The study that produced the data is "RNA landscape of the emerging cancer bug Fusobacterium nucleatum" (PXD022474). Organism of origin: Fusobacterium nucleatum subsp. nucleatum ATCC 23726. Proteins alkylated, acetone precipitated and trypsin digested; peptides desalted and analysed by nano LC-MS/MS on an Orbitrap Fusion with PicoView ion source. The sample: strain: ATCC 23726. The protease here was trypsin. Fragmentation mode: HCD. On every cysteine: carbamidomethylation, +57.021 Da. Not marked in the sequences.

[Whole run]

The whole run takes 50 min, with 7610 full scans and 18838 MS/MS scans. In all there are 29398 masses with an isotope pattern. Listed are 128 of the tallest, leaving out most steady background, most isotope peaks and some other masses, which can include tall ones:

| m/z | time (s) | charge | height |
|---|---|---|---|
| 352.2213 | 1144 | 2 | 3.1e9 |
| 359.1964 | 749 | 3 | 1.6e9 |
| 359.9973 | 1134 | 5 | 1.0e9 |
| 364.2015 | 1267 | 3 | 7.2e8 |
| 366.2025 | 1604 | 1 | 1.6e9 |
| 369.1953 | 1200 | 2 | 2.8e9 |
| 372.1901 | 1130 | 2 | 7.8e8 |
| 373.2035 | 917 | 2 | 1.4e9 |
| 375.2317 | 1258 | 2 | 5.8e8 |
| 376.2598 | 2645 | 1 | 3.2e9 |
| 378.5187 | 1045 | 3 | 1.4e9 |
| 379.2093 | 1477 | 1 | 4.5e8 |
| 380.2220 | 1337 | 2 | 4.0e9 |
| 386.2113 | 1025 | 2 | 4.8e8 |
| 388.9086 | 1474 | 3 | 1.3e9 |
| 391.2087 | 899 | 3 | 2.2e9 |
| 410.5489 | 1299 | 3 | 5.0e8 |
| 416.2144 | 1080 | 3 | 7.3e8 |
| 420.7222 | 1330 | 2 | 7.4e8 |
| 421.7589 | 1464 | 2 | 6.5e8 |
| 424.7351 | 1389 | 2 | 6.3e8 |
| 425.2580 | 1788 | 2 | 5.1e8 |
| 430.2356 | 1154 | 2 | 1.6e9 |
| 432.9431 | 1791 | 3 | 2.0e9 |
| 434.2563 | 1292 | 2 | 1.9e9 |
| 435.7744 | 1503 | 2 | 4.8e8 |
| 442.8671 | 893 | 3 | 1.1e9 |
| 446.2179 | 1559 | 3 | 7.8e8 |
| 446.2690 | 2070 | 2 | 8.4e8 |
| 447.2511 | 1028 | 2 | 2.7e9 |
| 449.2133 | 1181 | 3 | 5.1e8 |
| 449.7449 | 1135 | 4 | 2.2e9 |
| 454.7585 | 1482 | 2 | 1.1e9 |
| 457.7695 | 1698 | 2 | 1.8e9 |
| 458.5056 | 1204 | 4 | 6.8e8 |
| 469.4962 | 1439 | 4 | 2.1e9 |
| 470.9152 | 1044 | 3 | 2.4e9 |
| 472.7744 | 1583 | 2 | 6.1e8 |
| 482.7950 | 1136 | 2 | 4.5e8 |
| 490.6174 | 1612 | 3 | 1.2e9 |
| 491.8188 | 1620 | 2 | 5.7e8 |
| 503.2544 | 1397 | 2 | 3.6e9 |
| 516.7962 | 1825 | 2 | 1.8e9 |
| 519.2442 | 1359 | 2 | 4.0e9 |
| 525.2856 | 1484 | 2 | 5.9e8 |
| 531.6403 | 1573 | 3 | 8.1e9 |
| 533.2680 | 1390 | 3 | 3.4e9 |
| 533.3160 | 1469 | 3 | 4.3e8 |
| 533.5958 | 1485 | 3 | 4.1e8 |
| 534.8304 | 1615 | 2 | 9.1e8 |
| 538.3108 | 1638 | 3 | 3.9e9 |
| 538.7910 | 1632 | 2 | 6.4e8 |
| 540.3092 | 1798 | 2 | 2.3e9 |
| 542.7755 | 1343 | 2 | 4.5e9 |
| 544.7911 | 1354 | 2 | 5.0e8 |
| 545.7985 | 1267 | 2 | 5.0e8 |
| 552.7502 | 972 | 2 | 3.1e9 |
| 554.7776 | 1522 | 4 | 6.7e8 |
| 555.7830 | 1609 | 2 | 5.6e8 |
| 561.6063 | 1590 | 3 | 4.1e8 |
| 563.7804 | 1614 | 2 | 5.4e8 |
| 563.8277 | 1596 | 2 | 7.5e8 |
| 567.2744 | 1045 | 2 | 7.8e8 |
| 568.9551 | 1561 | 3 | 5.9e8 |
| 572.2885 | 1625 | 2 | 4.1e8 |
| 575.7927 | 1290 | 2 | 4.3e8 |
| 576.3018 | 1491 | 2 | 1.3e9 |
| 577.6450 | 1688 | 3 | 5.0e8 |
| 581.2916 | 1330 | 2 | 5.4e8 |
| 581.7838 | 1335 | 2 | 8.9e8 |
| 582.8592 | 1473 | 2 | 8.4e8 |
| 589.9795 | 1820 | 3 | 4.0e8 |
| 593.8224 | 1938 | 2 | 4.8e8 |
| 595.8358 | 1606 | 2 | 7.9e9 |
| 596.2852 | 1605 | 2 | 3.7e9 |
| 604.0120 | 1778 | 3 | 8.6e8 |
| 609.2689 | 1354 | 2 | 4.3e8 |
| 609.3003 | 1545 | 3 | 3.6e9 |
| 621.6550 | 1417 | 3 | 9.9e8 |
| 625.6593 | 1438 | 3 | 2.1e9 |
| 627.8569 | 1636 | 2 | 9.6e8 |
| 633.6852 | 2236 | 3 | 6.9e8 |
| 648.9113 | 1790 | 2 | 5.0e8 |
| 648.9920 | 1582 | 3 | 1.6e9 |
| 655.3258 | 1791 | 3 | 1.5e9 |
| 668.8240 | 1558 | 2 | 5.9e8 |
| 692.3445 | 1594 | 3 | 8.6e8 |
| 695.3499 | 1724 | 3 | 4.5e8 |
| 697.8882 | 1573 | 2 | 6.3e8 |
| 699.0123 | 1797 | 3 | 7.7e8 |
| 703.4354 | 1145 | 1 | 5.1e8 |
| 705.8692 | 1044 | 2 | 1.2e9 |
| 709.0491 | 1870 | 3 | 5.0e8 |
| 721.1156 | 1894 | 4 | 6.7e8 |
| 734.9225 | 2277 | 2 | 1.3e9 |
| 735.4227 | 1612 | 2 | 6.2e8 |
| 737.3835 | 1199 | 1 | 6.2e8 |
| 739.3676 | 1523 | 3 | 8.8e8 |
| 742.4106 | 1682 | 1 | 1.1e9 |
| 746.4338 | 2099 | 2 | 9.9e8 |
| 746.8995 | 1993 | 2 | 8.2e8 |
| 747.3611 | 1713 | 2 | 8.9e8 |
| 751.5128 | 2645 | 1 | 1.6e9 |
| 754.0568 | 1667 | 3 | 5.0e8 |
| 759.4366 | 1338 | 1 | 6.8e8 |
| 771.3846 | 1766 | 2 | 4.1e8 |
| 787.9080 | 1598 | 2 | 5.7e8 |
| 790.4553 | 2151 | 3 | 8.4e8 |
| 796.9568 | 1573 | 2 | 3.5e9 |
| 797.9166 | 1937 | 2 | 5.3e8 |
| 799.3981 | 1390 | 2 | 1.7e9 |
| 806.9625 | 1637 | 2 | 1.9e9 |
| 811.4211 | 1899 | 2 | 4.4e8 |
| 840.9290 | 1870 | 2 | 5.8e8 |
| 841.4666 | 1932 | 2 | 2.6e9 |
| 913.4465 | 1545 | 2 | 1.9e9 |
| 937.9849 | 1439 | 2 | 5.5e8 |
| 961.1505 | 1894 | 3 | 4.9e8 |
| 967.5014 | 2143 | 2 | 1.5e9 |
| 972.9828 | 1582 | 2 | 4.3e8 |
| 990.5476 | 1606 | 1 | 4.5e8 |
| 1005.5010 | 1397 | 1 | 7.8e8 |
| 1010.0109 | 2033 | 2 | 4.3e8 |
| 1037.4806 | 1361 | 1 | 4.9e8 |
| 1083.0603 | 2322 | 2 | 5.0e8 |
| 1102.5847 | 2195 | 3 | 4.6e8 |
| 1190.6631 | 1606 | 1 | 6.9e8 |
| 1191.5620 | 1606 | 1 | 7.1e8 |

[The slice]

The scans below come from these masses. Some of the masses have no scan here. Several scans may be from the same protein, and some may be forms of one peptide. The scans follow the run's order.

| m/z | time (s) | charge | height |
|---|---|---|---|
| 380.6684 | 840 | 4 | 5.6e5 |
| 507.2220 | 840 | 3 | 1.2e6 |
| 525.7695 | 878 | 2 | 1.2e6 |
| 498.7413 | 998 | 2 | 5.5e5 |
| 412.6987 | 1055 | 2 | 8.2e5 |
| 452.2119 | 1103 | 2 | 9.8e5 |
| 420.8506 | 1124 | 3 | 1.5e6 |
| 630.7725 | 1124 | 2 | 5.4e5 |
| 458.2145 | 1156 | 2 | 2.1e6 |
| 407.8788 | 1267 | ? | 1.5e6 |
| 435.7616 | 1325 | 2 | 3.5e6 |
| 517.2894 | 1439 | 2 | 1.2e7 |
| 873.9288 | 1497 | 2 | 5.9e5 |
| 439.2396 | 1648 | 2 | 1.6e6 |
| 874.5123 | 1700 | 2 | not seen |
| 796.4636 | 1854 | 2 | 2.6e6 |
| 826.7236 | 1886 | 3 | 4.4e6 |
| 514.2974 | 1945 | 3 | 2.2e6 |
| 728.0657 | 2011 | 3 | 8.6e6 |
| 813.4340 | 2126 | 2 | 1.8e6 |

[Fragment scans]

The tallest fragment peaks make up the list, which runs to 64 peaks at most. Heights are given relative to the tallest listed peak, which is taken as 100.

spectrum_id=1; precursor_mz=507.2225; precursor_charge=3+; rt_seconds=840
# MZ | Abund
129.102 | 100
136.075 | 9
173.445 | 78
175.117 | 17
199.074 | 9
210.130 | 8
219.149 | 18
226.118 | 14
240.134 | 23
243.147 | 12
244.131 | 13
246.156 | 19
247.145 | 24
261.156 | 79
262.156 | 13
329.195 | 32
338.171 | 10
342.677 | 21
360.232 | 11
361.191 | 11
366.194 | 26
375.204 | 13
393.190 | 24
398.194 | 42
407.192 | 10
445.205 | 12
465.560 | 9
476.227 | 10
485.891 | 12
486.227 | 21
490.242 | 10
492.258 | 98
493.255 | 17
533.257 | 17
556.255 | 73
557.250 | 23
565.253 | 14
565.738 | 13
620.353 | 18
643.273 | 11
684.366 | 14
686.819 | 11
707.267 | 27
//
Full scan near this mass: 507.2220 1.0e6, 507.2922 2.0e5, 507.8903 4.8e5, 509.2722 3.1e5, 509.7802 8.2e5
Assignment: M[+15.9949]DKNSDEKYM[+15.9949]AR (0.99)
Source protein: Riboflavin biosynthesis protein RibD (ribD, D5RAX3)
Peaks accounted for: 136.075 Y immonium | 175.117 y(1)+ | 246.156 y(2)+ | 329.195 y(3)-CH4SO+ | 342.677 y(5)++ | 393.190 y(3)+ | 398.194 y(6)-H2O++ | 407.192 y(6)++ | 445.205 internal DKNS | 485.891 prec-CH4SO+++ | 492.258 y(4)-CH4SO+ | 556.255 y(4)+ | 565.253 y(9)++ | 620.353 y(5)-CH4SO+ | 686.819 y(11)++ | 707.267 b(6)+

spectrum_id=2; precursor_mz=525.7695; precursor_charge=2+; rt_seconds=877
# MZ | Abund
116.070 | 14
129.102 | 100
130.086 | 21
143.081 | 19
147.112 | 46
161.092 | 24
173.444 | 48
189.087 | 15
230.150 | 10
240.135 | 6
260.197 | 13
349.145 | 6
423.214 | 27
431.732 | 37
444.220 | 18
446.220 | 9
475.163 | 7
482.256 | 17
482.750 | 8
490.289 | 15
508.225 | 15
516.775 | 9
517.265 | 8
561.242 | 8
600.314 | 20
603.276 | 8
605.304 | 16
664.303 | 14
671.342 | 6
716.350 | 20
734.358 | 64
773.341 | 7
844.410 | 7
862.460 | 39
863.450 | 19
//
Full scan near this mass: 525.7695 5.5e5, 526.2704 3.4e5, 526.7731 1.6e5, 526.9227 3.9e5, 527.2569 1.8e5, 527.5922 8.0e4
Assignment: STKEDETIK (0.99)
Source protein: Receptor family ligand-binding protein (HMPREF0397_0475, D5RB90)
Peaks accounted for: 129.102 y(1)-H2O+ | 130.086 y(1)-NH3+ | 147.112 y(1)+ | 161.092 a(2)+ | 189.087 b(2)+ | 230.150 internal TK | 260.197 y(2)+ | 423.214 y(7)-NH3++ | 431.732 y(7)++ | 446.220 b(4)+ | 475.163 internal EDET | 482.256 y(8)++ | 490.289 y(4)+ | 517.265 prec-NH3++ | 561.242 b(5)+ | 605.304 y(5)+ | 716.350 y(6)-H2O+ | 734.358 y(6)+ | 773.341 b(7)-H2O+ | 862.460 y(7)+

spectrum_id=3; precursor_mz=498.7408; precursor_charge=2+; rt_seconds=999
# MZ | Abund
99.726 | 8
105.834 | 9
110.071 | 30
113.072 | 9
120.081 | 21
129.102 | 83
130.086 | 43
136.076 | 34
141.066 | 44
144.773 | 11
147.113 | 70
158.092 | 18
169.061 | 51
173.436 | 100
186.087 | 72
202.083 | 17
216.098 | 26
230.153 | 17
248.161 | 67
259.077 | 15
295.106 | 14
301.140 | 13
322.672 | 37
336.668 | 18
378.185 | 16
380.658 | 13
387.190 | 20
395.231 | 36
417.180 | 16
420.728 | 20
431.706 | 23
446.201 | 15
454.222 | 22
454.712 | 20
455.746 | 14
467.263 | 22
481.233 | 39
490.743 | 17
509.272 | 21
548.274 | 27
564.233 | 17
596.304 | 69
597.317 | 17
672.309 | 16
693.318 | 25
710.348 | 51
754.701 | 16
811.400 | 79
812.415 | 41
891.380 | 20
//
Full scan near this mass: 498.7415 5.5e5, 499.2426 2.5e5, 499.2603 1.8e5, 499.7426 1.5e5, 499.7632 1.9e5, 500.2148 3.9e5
Assignment: ANTNSNFTK (0.99)
Source protein: Autotransporter beta-domain protein (HMPREF0397_1762, D5REX7)
Peaks accounted for: 120.081 F immonium | 129.102 y(1)-H2O+ | 130.086 y(1)-NH3+ | 147.113 y(1)+ | 158.092 a(2)+ | 169.061 b(2)-NH3+ | 186.087 b(2)+ | 202.083 internal NS | 216.098 internal NT | 230.153 y(2)-H2O+ | 248.161 y(2)+ | 395.231 y(3)+ | 454.222 y(8)-H2O++ | 454.712 y(8)-NH3++ | 509.272 y(4)+ | 596.304 y(5)+ | 693.318 y(6)-NH3+ | 710.348 y(6)+ | 811.400 y(7)+

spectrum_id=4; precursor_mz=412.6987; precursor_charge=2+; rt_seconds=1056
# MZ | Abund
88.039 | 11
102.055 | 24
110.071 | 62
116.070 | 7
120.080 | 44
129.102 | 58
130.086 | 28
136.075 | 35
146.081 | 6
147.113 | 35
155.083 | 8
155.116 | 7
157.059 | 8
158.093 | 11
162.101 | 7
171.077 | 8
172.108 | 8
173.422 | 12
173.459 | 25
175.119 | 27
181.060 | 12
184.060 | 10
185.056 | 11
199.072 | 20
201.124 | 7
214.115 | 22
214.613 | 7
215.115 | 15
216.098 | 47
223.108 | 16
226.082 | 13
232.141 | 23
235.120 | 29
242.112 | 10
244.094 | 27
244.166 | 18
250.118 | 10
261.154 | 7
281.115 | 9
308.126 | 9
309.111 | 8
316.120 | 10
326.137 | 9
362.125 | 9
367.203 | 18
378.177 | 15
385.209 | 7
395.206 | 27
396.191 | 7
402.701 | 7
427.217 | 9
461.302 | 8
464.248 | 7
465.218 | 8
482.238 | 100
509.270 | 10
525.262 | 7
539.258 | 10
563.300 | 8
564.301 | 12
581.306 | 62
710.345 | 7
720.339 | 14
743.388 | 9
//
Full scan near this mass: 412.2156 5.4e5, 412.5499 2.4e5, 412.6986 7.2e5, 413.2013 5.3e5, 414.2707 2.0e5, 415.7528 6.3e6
Assignment: NEVSYGR (0.99)
Source protein: Autotransporter beta-domain protein (HMPREF0397_1762, D5REX7)
Peaks accounted for: 102.055 E immonium | 136.075 Y immonium | 158.093 y(1)-NH3+ | 175.119 y(1)+ | 215.115 y(2)-NH3+ | 216.098 a(2)+ | 226.082 b(2)-H2O+ | 232.141 y(2)+ | 244.094 b(2)+ | 308.126 internal SYG | 326.137 b(3)-NH3+ | 378.177 y(3)-NH3+ | 395.206 y(3)+ | 465.218 y(4)-NH3+ | 482.238 y(4)+ | 563.300 y(5)-H2O+ | 581.306 y(5)+ | 710.345 y(6)+

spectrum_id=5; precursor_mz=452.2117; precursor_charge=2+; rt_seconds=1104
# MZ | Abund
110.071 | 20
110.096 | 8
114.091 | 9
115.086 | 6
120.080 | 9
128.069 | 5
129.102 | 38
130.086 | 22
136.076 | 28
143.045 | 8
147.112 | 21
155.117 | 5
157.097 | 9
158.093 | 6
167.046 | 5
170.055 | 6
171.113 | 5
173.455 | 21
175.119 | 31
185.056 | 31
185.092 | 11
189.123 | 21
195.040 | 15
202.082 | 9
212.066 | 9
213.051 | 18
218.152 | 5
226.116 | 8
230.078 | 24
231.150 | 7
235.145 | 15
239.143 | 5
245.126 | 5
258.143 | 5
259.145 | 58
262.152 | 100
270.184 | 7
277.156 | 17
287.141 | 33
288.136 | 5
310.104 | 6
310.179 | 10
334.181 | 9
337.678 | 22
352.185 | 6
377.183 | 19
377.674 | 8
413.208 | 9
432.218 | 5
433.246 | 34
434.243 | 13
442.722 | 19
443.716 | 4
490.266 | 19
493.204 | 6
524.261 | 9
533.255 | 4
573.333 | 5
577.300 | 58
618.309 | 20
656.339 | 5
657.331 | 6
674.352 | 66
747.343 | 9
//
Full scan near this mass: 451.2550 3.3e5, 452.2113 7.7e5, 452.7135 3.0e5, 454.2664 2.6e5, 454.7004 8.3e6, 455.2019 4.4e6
Assignment: DNPSLDSR (0.99)
Source protein: Riboflavin biosynthesis protein RibD (ribD, D5RAX3)
Peaks accounted for: 158.093 y(1)-NH3+ | 175.119 y(1)+ | 202.082 a(2)+ | 212.066 b(2)-H2O+ | 213.051 b(2)-NH3+ | 230.078 b(2)+ | 245.126 y(2)-NH3+ | 262.152 y(2)+ | 310.104 b(3)-NH3+ | 337.678 y(6)++ | 377.183 y(3)+ | 413.208 internal PSLD | 490.266 y(4)+ | 577.300 y(5)+ | 656.339 y(6)-H2O+ | 657.331 y(6)-NH3+ | 674.352 y(6)+

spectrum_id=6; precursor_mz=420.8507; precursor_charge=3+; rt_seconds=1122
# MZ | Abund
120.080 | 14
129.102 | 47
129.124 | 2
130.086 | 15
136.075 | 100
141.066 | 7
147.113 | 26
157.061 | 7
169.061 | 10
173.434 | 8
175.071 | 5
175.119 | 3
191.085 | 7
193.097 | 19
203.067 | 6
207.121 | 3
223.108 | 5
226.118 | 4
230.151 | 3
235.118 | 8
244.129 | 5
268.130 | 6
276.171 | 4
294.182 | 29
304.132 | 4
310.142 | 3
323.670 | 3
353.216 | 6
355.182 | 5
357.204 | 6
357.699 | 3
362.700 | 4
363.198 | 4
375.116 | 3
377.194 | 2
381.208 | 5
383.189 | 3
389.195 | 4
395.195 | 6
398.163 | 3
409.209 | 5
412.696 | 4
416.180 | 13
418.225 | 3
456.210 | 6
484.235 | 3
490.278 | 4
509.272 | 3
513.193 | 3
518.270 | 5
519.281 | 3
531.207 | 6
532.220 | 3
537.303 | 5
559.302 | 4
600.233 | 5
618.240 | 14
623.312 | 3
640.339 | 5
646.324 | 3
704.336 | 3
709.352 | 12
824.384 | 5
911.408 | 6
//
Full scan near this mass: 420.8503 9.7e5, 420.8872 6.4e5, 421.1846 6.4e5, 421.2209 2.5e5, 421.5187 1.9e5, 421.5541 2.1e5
Assignment: EGYSDGDKDFK (0.99)
Source protein: Receptor family ligand-binding protein (HMPREF0397_0475, D5RB90)
Peaks accounted for: 120.080 F immonium | 129.102 y(1)-H2O+ | 130.086 y(1)-NH3+ | 136.075 Y immonium | 147.113 y(1)+ | 169.061 b(2)-H2O+ | 175.071 internal SD-CO | 203.067 internal SD | 244.129 internal DK | 276.171 y(2)-H2O+ | 294.182 y(2)+ | 355.182 y(6)++ | 375.116 internal SDGD | 409.209 y(3)+ | 412.696 y(7)++ | 416.180 internal DGDK | 456.210 y(8)++ | 537.303 y(4)+ | 709.352 y(6)+ | 824.384 y(7)+ | 911.408 y(8)+

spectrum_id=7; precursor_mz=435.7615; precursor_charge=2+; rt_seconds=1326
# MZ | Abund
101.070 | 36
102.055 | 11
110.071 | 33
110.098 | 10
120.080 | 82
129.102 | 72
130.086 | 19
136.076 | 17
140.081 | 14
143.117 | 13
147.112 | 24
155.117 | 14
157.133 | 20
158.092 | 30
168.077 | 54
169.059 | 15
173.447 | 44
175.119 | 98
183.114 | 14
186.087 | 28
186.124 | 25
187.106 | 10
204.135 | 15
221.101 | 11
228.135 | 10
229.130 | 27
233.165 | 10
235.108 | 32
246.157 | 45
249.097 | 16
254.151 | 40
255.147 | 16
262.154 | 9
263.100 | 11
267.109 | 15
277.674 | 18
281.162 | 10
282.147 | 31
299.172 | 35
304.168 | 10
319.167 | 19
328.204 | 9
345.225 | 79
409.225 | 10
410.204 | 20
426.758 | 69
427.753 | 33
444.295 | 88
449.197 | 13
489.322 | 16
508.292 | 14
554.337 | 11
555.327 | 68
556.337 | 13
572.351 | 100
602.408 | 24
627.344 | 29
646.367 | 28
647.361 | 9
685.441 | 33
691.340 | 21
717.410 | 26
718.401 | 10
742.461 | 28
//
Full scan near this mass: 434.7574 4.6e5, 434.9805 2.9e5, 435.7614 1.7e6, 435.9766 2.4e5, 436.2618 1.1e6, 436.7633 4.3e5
Assignment: QGIQVVAR (0.99)
Source protein: Receptor family ligand-binding protein (HMPREF0397_0475, D5RB90)
Peaks accounted for: 101.070 a(1)+ | 158.092 a(2)+ | 168.077 b(2)-H2O+ | 169.059 b(2)-NH3+ | 175.119 y(1)+ | 186.087 b(2)+ | 228.135 internal QV | 229.130 y(2)-NH3+ | 246.157 y(2)+ | 281.162 b(3)-H2O+ | 282.147 b(3)-NH3+ | 299.172 b(3)+ | 328.204 y(3)-NH3+ | 345.225 y(3)+ | 409.225 b(4)-H2O+ | 410.204 b(4)-NH3+ | 426.758 prec-H2O++ | 444.295 y(4)+ | 508.292 b(5)-H2O+ | 555.327 y(5)-NH3+ | 572.351 y(5)+ | 685.441 y(6)+ | 742.461 y(7)+

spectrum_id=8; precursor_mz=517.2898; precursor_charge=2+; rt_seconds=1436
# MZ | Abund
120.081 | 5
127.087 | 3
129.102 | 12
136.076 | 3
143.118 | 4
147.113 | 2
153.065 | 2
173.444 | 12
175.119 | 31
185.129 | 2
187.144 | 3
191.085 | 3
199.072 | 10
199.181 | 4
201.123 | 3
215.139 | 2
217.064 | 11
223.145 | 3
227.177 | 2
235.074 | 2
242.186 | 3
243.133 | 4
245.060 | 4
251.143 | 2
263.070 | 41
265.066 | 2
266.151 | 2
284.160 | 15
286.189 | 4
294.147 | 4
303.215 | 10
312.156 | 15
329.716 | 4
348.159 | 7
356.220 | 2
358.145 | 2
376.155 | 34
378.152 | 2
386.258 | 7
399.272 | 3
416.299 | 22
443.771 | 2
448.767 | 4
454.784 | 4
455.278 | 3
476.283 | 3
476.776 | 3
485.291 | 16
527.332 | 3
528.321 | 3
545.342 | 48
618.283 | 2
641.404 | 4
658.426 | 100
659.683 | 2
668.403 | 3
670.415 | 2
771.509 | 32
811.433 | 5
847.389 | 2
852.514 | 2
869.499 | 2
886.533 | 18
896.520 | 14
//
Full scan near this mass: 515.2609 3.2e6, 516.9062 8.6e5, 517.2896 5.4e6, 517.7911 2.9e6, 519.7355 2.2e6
Assignment: M[+15.9949]DILEIKR (0.99)
Source protein: Peptide chain release factor 2 (prfB, A0AAX3MCE1)
Peaks accounted for: 175.119 y(1)+ | 199.072 b(2)-CH4SO+ | 199.181 internal IL-CO | 215.139 internal LE-CO | 227.177 internal IL | 235.074 a(2)+ | 242.186 internal IK | 243.133 internal LE | 245.060 b(2)-H2O+ | 263.070 b(2)+ | 286.189 y(2)-NH3+ | 303.215 y(2)+ | 312.156 b(3)-CH4SO+ | 329.716 y(5)++ | 348.159 a(3)+ | 356.220 internal ILE | 358.145 b(3)-H2O+ | 376.155 b(3)+ | 386.258 y(6)++ | 399.272 y(3)-NH3+ | 416.299 y(3)+ | 443.771 y(7)++ | 485.291 prec-CH4SO++ | 527.332 y(4)-H2O+ | 545.342 y(4)+ | 618.283 b(5)+ | 641.404 y(5)-NH3+ | 658.426 y(5)+ | 771.509 y(6)+ | 886.533 y(7)+

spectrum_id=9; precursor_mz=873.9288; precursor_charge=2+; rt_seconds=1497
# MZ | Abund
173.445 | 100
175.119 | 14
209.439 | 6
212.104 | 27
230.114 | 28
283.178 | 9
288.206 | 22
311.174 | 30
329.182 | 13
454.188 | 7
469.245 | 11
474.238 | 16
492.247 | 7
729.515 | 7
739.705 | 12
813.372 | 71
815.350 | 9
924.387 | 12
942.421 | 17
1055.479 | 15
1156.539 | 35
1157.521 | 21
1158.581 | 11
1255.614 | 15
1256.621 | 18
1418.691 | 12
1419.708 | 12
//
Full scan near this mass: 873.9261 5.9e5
Assignment: GATVYVTLEPCSHQGK (0.99)
Source protein: Riboflavin biosynthesis protein RibD (ribD, D5RAX3)
Peaks accounted for: 212.104 b(3)-H2O+ | 230.114 b(3)+ | 311.174 b(4)-H2O+ | 329.182 b(4)+ | 469.245 y(4)+ | 474.238 b(5)-H2O+ | 492.247 b(5)+ | 813.372 y(7)+ | 924.387 y(8)-H2O+ | 942.421 y(8)+ | 1055.479 y(9)+ | 1156.539 y(10)+ | 1255.614 y(11)+ | 1256.621 y(11)+ iso1 | 1418.691 y(12)+

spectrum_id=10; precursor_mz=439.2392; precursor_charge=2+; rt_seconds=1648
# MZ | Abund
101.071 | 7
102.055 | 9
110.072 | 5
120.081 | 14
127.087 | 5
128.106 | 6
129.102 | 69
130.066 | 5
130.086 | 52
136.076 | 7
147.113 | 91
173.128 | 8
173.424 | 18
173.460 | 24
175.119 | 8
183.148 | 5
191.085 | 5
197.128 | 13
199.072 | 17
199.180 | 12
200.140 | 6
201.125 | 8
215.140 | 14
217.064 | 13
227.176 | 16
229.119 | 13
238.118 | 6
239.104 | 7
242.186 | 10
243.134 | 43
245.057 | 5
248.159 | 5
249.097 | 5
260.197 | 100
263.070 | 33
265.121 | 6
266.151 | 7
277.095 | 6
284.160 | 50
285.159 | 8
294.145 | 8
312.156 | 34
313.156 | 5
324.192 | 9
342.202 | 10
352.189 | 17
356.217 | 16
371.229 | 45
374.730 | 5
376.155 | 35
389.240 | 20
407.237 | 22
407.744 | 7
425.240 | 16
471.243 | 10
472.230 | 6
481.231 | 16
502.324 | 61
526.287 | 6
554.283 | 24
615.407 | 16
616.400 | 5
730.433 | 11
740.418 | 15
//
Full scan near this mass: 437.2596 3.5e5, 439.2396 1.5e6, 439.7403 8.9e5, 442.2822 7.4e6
Compared with scan 8, this peptide measures about 156.10 Da lighter. Shared peaks include scan 8's b(2)+ and b(3)+. Shifted by that mass: scan 8's y(2)+ to 147.113 (y(1)+ here), y(3)+ to 260.197 (y(2)+ here), y(4)+ to 389.240 (y(3)+ here), y(5)+ to 502.324 (y(4)+ here), y(6)+ to 615.407 (y(5)+ here).
Assignment: M[+15.9949]DILEIK (0.99)
Source protein: Peptide chain release factor 2 (prfB, A0AAX3MCE1)
Peaks accounted for: 102.055 E immonium | 129.102 y(1)-H2O+ | 130.086 y(1)-NH3+ | 147.113 y(1)+ | 199.072 b(2)-CH4SO+ | 199.180 internal IL-CO | 201.125 internal DI-CO | 215.140 internal LE-CO | 227.176 internal IL | 229.119 internal DI | 242.186 y(2)-H2O+ | 243.134 internal LE | 245.057 b(2)-H2O+ | 260.197 y(2)+ | 263.070 b(2)+ | 312.156 b(3)-CH4SO+ | 342.202 internal DIL | 356.217 internal ILE | 371.229 y(3)-H2O+ | 376.155 b(3)+ | 389.240 y(3)+ | 407.237 prec-CH4SO++ | 425.240 b(4)-CH4SO+ | 471.243 internal DILE | 502.324 y(4)+ | 554.283 b(5)-CH4SO+ | 615.407 y(5)+ | 730.433 y(6)+

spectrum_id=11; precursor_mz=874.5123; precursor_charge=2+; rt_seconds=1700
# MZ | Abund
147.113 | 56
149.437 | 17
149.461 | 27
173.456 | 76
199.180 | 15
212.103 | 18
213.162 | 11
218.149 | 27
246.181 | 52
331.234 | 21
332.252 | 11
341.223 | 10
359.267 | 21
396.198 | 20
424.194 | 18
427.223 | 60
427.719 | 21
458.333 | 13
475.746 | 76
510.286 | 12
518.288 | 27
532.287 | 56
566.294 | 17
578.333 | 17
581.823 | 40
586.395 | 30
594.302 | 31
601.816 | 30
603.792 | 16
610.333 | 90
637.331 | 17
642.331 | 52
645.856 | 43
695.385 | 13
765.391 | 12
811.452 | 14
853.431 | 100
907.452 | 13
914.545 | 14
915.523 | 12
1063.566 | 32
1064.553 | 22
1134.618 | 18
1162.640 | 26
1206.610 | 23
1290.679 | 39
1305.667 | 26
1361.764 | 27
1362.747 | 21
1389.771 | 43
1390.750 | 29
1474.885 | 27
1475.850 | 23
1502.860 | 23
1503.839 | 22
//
Assignment: RGTGGVNPNPLVGAVIVK (0.99)
Source protein: Riboflavin biosynthesis protein RibD (ribD, D5RAX3)
Peaks accounted for: 147.113 y(1)+ | 212.103 internal NP | 213.162 internal LV | 246.181 y(2)+ | 359.267 y(3)+ | 427.223 b(9)++ | 458.333 y(4)+ | 475.746 b(10)++ | 510.286 b(6)-H2O+ | 532.287 b(11)++ | 578.333 internal PNPLVG | 581.823 b(12)++ | 586.395 y(6)+ | 601.816 b(13)-NH3++ | 610.333 b(13)++ | 637.331 b(14)-NH3++ | 642.331 b(7)+ | 645.856 b(14)++ | 695.385 b(15)++ | 853.431 b(9)+ | 1063.566 b(11)+ | 1162.640 b(12)+ | 1290.679 b(14)+ | 1361.764 a(15)+ | 1389.771 b(15)+ | 1502.860 b(16)+
Probably mixed in: GATGHGLGAAGGIEGVIIAK/2 at m/z 874.99, with 218.149 y(2)+ | 331.234 y(3)+ | 424.194 b(5)+ | 594.302 b(7)+ | 1305.667 b(16)+

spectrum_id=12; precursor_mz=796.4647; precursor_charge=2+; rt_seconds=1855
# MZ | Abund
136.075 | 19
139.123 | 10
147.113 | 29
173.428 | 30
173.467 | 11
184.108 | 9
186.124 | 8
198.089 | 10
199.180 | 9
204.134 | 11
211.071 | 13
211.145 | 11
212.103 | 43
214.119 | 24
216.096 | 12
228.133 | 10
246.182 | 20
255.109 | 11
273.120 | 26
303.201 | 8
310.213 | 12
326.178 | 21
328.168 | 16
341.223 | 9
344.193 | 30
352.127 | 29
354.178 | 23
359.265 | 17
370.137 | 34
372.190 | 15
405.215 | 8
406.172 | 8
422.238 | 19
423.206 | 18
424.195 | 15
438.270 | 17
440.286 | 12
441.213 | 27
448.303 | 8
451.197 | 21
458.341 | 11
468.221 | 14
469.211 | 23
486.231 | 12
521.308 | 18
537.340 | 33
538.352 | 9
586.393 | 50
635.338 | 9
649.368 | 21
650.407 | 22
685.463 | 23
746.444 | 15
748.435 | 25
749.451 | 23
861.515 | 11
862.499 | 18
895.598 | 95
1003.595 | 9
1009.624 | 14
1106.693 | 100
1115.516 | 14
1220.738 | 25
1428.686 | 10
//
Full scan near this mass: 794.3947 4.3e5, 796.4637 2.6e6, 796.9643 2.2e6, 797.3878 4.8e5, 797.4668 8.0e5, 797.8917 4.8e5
Relative to scan 11, this peptide measures about 156.10 Da lighter. The peaks in common include that scan's y(1)+, y(2)+, y(3)+ and y(6)+. Moved by the same mass: that scan's b(7)+ to 486.231 (b(6)+ here).
Assignment: GTGGVNPNPLVGAVIVK (0.99)
Source protein: Riboflavin biosynthesis protein RibD (ribD, D5RAX3)
Peaks accounted for: 147.113 y(1)+ | 184.108 internal NP-CO | 186.124 internal VN-CO | 198.089 b(3)-H2O+ | 211.145 internal PL | 212.103 internal NP | 214.119 internal VN | 216.096 b(3)+ | 228.133 internal VGA | 246.182 y(2)+ | 255.109 b(4)-H2O+ | 273.120 b(4)+ | 310.213 internal PLV | 344.193 a(5)+ | 354.178 b(5)-H2O+ | 359.265 y(3)+ | 372.190 b(5)+ | 422.238 internal PNPL | 438.270 internal PLVGA | 448.303 y(9)++ | 468.221 b(6)-H2O+ | 486.231 b(6)+ | 521.308 internal PNPLV | 537.340 internal PLVGAV | 586.393 y(6)+ | 685.463 y(7)+ | 895.598 y(9)+ | 1106.693 y(11)+ | 1220.738 y(12)+

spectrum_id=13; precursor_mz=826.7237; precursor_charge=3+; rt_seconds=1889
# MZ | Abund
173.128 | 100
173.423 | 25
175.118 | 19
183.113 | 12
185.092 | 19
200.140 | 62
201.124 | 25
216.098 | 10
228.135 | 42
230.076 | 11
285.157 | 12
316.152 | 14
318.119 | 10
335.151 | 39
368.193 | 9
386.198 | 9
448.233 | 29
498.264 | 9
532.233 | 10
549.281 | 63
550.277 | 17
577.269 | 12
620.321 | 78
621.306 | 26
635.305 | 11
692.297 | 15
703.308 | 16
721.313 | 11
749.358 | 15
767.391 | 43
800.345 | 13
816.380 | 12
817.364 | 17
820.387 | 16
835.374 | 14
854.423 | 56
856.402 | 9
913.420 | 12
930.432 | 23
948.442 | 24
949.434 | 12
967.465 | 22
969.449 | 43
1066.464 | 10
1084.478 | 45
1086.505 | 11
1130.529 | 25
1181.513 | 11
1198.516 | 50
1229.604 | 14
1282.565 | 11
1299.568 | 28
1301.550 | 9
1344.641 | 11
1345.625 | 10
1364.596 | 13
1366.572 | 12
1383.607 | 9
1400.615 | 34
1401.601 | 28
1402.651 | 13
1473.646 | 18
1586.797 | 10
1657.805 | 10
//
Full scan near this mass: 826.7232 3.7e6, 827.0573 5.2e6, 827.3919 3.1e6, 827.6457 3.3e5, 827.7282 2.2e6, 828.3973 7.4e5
Assignment: TVDPSSYAAIEDVYFANHYSTK (0.99)
Source protein: Receptor family ligand-binding protein (HMPREF0397_0475, D5RB90)
Peaks accounted for: 173.128 a(2)+ | 183.113 b(2)-H2O+ | 201.124 b(2)+ | 316.152 b(3)+ | 498.264 y(4)+ | 635.305 y(5)+ | 749.358 y(6)+ | 820.387 y(7)+ | 856.402 y(15)-NH3++ | 967.465 y(8)+ | 1130.529 y(9)+ | 1229.604 y(10)+ | 1344.641 y(11)+ | 1473.646 y(12)+ | 1657.805 y(14)+

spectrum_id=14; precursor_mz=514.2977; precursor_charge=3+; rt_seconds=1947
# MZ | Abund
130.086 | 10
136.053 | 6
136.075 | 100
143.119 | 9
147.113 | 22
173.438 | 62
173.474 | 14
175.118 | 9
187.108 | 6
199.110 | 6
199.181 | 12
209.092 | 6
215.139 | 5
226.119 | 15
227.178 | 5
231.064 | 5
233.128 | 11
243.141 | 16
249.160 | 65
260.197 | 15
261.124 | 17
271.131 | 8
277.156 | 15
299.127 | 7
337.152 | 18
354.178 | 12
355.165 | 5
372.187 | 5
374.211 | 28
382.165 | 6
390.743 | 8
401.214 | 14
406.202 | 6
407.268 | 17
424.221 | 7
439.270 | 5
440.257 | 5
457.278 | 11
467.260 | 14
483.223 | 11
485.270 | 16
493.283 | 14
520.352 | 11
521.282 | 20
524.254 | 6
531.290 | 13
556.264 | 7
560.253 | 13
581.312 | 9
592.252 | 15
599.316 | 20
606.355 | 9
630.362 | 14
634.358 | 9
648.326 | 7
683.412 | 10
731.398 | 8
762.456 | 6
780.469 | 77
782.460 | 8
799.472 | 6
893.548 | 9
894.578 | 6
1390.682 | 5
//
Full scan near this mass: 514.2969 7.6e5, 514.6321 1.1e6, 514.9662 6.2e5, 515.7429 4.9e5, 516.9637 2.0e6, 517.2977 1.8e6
Assignment: YIENKIPYLFLK (0.99)
Source protein: Riboflavin biosynthesis protein RibD (ribD, D5RAX3)
Peaks accounted for: 130.086 y(1)-NH3+ | 136.075 Y immonium | 147.113 y(1)+ | 249.160 a(2)+ | 260.197 y(2)+ | 277.156 b(2)+ | 354.178 internal ENK-H2O | 372.187 internal ENK | 374.211 internal IPY | 390.743 y(6)++ | 406.202 b(3)+ | 407.268 y(3)+ | 485.270 internal IENK | 520.352 y(4)+ | 521.282 internal PYLF | 648.326 b(5)+ | 683.412 y(5)+ | 780.469 y(6)+ | 893.548 y(7)+

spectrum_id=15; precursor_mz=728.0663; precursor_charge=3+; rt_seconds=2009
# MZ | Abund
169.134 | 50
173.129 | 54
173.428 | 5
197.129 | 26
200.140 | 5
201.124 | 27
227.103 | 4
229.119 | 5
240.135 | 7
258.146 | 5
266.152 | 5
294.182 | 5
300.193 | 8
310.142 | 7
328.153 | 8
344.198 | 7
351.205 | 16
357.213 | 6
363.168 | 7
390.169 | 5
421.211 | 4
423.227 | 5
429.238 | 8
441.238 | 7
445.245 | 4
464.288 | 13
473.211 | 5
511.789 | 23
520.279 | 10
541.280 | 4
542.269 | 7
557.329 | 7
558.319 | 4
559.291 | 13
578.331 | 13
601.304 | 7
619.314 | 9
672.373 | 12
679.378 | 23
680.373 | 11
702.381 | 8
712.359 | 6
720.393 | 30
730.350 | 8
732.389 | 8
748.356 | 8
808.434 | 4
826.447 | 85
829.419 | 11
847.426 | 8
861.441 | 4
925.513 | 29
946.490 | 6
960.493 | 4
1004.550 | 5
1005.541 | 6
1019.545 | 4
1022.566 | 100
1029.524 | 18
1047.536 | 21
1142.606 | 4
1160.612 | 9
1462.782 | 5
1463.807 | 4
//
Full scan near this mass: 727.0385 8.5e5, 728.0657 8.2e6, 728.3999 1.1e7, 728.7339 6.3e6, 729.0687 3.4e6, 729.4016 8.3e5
Assignment: SIVEKYPETIPVFTNIGFK (0.99)
Source protein: DUF1858 domain-containing protein (HMPREF0397_1696, D5RER1)
Peaks accounted for: 169.134 internal PV-CO | 173.129 a(2)+ | 197.129 internal PV | 201.124 b(2)+ | 227.103 internal PE | 229.119 internal VE | 240.135 internal EK-H2O | 258.146 internal EK | 294.182 y(2)+ | 300.193 b(3)+ | 310.142 internal PET-H2O | 328.153 internal PET | 344.198 internal PVF | 351.205 y(3)+ | 357.213 internal VEK | 363.168 internal FTN | 390.169 internal YPE | 421.211 internal EKY | 429.238 b(4)+ | 441.238 internal PETI | 445.245 internal PVFT | 464.288 y(4)+ | 511.789 y(9)++ | 520.279 internal VEKY | 557.329 b(5)+ | 559.291 internal PVFTN | 578.331 y(5)+ | 672.373 internal PVFTNI | 679.378 y(6)+ | 702.381 b(6)-H2O+ | 720.393 b(6)+ | 808.434 y(7)-H2O+ | 826.447 y(7)+ | 925.513 y(8)+ | 946.490 b(8)+ | 1004.550 y(9)-H2O+ | 1005.541 y(9)-NH3+ | 1019.545 a(9)+ | 1022.566 y(9)+ | 1029.524 b(9)-H2O+ | 1047.536 b(9)+ | 1142.606 b(10)-H2O+ | 1160.612 b(10)+ | 1462.782 y(13)+

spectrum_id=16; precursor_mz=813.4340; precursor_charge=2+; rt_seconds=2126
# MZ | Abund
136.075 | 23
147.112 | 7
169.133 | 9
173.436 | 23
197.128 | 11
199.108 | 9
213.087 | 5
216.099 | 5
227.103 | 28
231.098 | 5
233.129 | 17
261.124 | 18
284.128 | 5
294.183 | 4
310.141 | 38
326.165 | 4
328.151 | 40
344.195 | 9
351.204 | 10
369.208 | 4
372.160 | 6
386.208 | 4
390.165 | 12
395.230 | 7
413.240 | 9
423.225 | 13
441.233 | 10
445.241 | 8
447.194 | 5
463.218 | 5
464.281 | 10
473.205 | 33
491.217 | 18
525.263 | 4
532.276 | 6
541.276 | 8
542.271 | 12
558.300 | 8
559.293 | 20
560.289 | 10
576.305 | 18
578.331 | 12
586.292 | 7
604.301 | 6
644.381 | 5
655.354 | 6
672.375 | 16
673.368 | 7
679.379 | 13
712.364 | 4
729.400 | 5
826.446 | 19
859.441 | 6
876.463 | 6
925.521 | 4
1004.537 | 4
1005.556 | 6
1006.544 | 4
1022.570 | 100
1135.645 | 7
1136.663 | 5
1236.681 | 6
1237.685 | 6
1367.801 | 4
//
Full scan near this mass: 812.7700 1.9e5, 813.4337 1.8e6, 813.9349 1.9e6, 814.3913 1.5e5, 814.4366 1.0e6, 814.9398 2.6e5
Compared with scan 15, the neutral mass is about 556.32 Da lighter. Shared peaks include that scan's y(2)+, y(3)+, y(4)+, y(5)+, y(6)+, y(7)+, y(8)+ and y(9)+. Moved by the same mass: scan 15's b(8)+ to 390.165 (b(3)+ here), b(9)+ to 491.217 (b(4)+ here), b(10)+ to 604.301 (b(5)+ here).
Assignment: YPETIPVFTNIGFK (0.99)
Source protein: DUF1858 domain-containing protein (HMPREF0397_1696, D5RER1)
Peaks accounted for: 136.075 Y immonium | 147.112 y(1)+ | 169.133 internal PV-CO | 197.128 internal PV | 199.108 internal PE-CO | 213.087 internal ET-H2O | 216.099 internal TN | 227.103 internal PE | 231.098 internal ET | 233.129 a(2)+ | 261.124 b(2)+ | 294.183 y(2)+ | 310.141 internal PET-H2O | 328.151 internal PET | 344.195 internal PVF | 351.204 y(3)+ | 372.160 b(3)-H2O+ | 390.165 b(3)+ | 441.233 internal PETI | 463.218 a(4)+ | 464.281 y(4)+ | 473.205 b(4)-H2O+ | 491.217 b(4)+ | 576.305 a(5)+ | 578.331 y(5)+ | 586.292 b(5)-H2O+ | 604.301 b(5)+ | 672.375 internal PVFTNI | 679.379 y(6)+ | 826.446 y(7)+ | 925.521 y(8)+ | 1005.556 y(9)-NH3+ | 1022.570 y(9)+ | 1135.645 y(10)+ | 1236.681 y(11)+ | 1237.685 y(11)+ iso1

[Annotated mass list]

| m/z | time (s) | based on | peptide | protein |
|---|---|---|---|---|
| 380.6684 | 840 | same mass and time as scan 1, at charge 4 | M[+15.9949]DKNSDEKYM[+15.9949]AR | ribD |
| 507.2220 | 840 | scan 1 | M[+15.9949]DKNSDEKYM[+15.9949]AR | ribD |
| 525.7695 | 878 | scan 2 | STKEDETIK | Receptor family ligand-binding protein (D5RB90) |
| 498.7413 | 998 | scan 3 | ANTNSNFTK | Autotransporter beta-domain protein (D5REX7) |
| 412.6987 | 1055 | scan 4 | NEVSYGR | Autotransporter beta-domain protein (D5REX7) |
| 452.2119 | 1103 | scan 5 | DNPSLDSR | ribD |
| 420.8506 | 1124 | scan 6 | EGYSDGDKDFK | Receptor family ligand-binding protein (D5RB90) |
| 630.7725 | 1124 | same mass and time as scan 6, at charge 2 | EGYSDGDKDFK | Receptor family ligand-binding protein (D5RB90) |
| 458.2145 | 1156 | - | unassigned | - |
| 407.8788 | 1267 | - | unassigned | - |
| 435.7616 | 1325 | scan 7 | QGIQVVAR | Receptor family ligand-binding protein (D5RB90) |
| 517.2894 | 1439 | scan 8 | M[+15.9949]DILEIKR | prfB |
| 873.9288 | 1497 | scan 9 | GATVYVTLEPCSHQGK | ribD |
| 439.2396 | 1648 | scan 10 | M[+15.9949]DILEIK | prfB |
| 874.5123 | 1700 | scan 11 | RGTGGVNPNPLVGAVIVK | ribD |
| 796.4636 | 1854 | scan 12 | GTGGVNPNPLVGAVIVK | ribD |
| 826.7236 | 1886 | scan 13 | TVDPSSYAAIEDVYFANHYSTK | Receptor family ligand-binding protein (D5RB90) |
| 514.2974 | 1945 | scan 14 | YIENKIPYLFLK | ribD |
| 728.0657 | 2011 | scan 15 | SIVEKYPETIPVFTNIGFK | DUF1858 domain-containing protein (D5RER1) |
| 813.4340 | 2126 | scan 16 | YPETIPVFTNIGFK | DUF1858 domain-containing protein (D5RER1) |

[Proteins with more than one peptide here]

- Scans 1, 5, 9, 11, 12 and 14: 6 peptides of Riboflavin biosynthesis protein RibD (ribD, D5RAX3). These scans cover residues 1-12, 19-36, 68-83, 144-155 and 203-210 of its 369 residues.
- Scans 2, 6, 7 and 13: 4 peptides of Receptor family ligand-binding protein (HMPREF0397_0475, D5RB90). These scans cover residues 28-36, 197-215 and 266-287 of its 383 residues.
- Scans 3 and 4: 2 peptides of Autotransporter beta-domain protein (HMPREF0397_1762, D5REX7). These scans cover residues 1249-1257 and 1339-1345 of its 1501 residues.
- Scans 8 and 10: 2 peptides of Peptide chain release factor 2 (prfB, A0AAX3MCE1). These scans cover residues 1-8 of its 366 residues.
- Scans 15 and 16: 2 peptides of DUF1858 domain-containing protein (HMPREF0397_1696, D5RER1). These scans cover residues 11-29 of its 392 residues.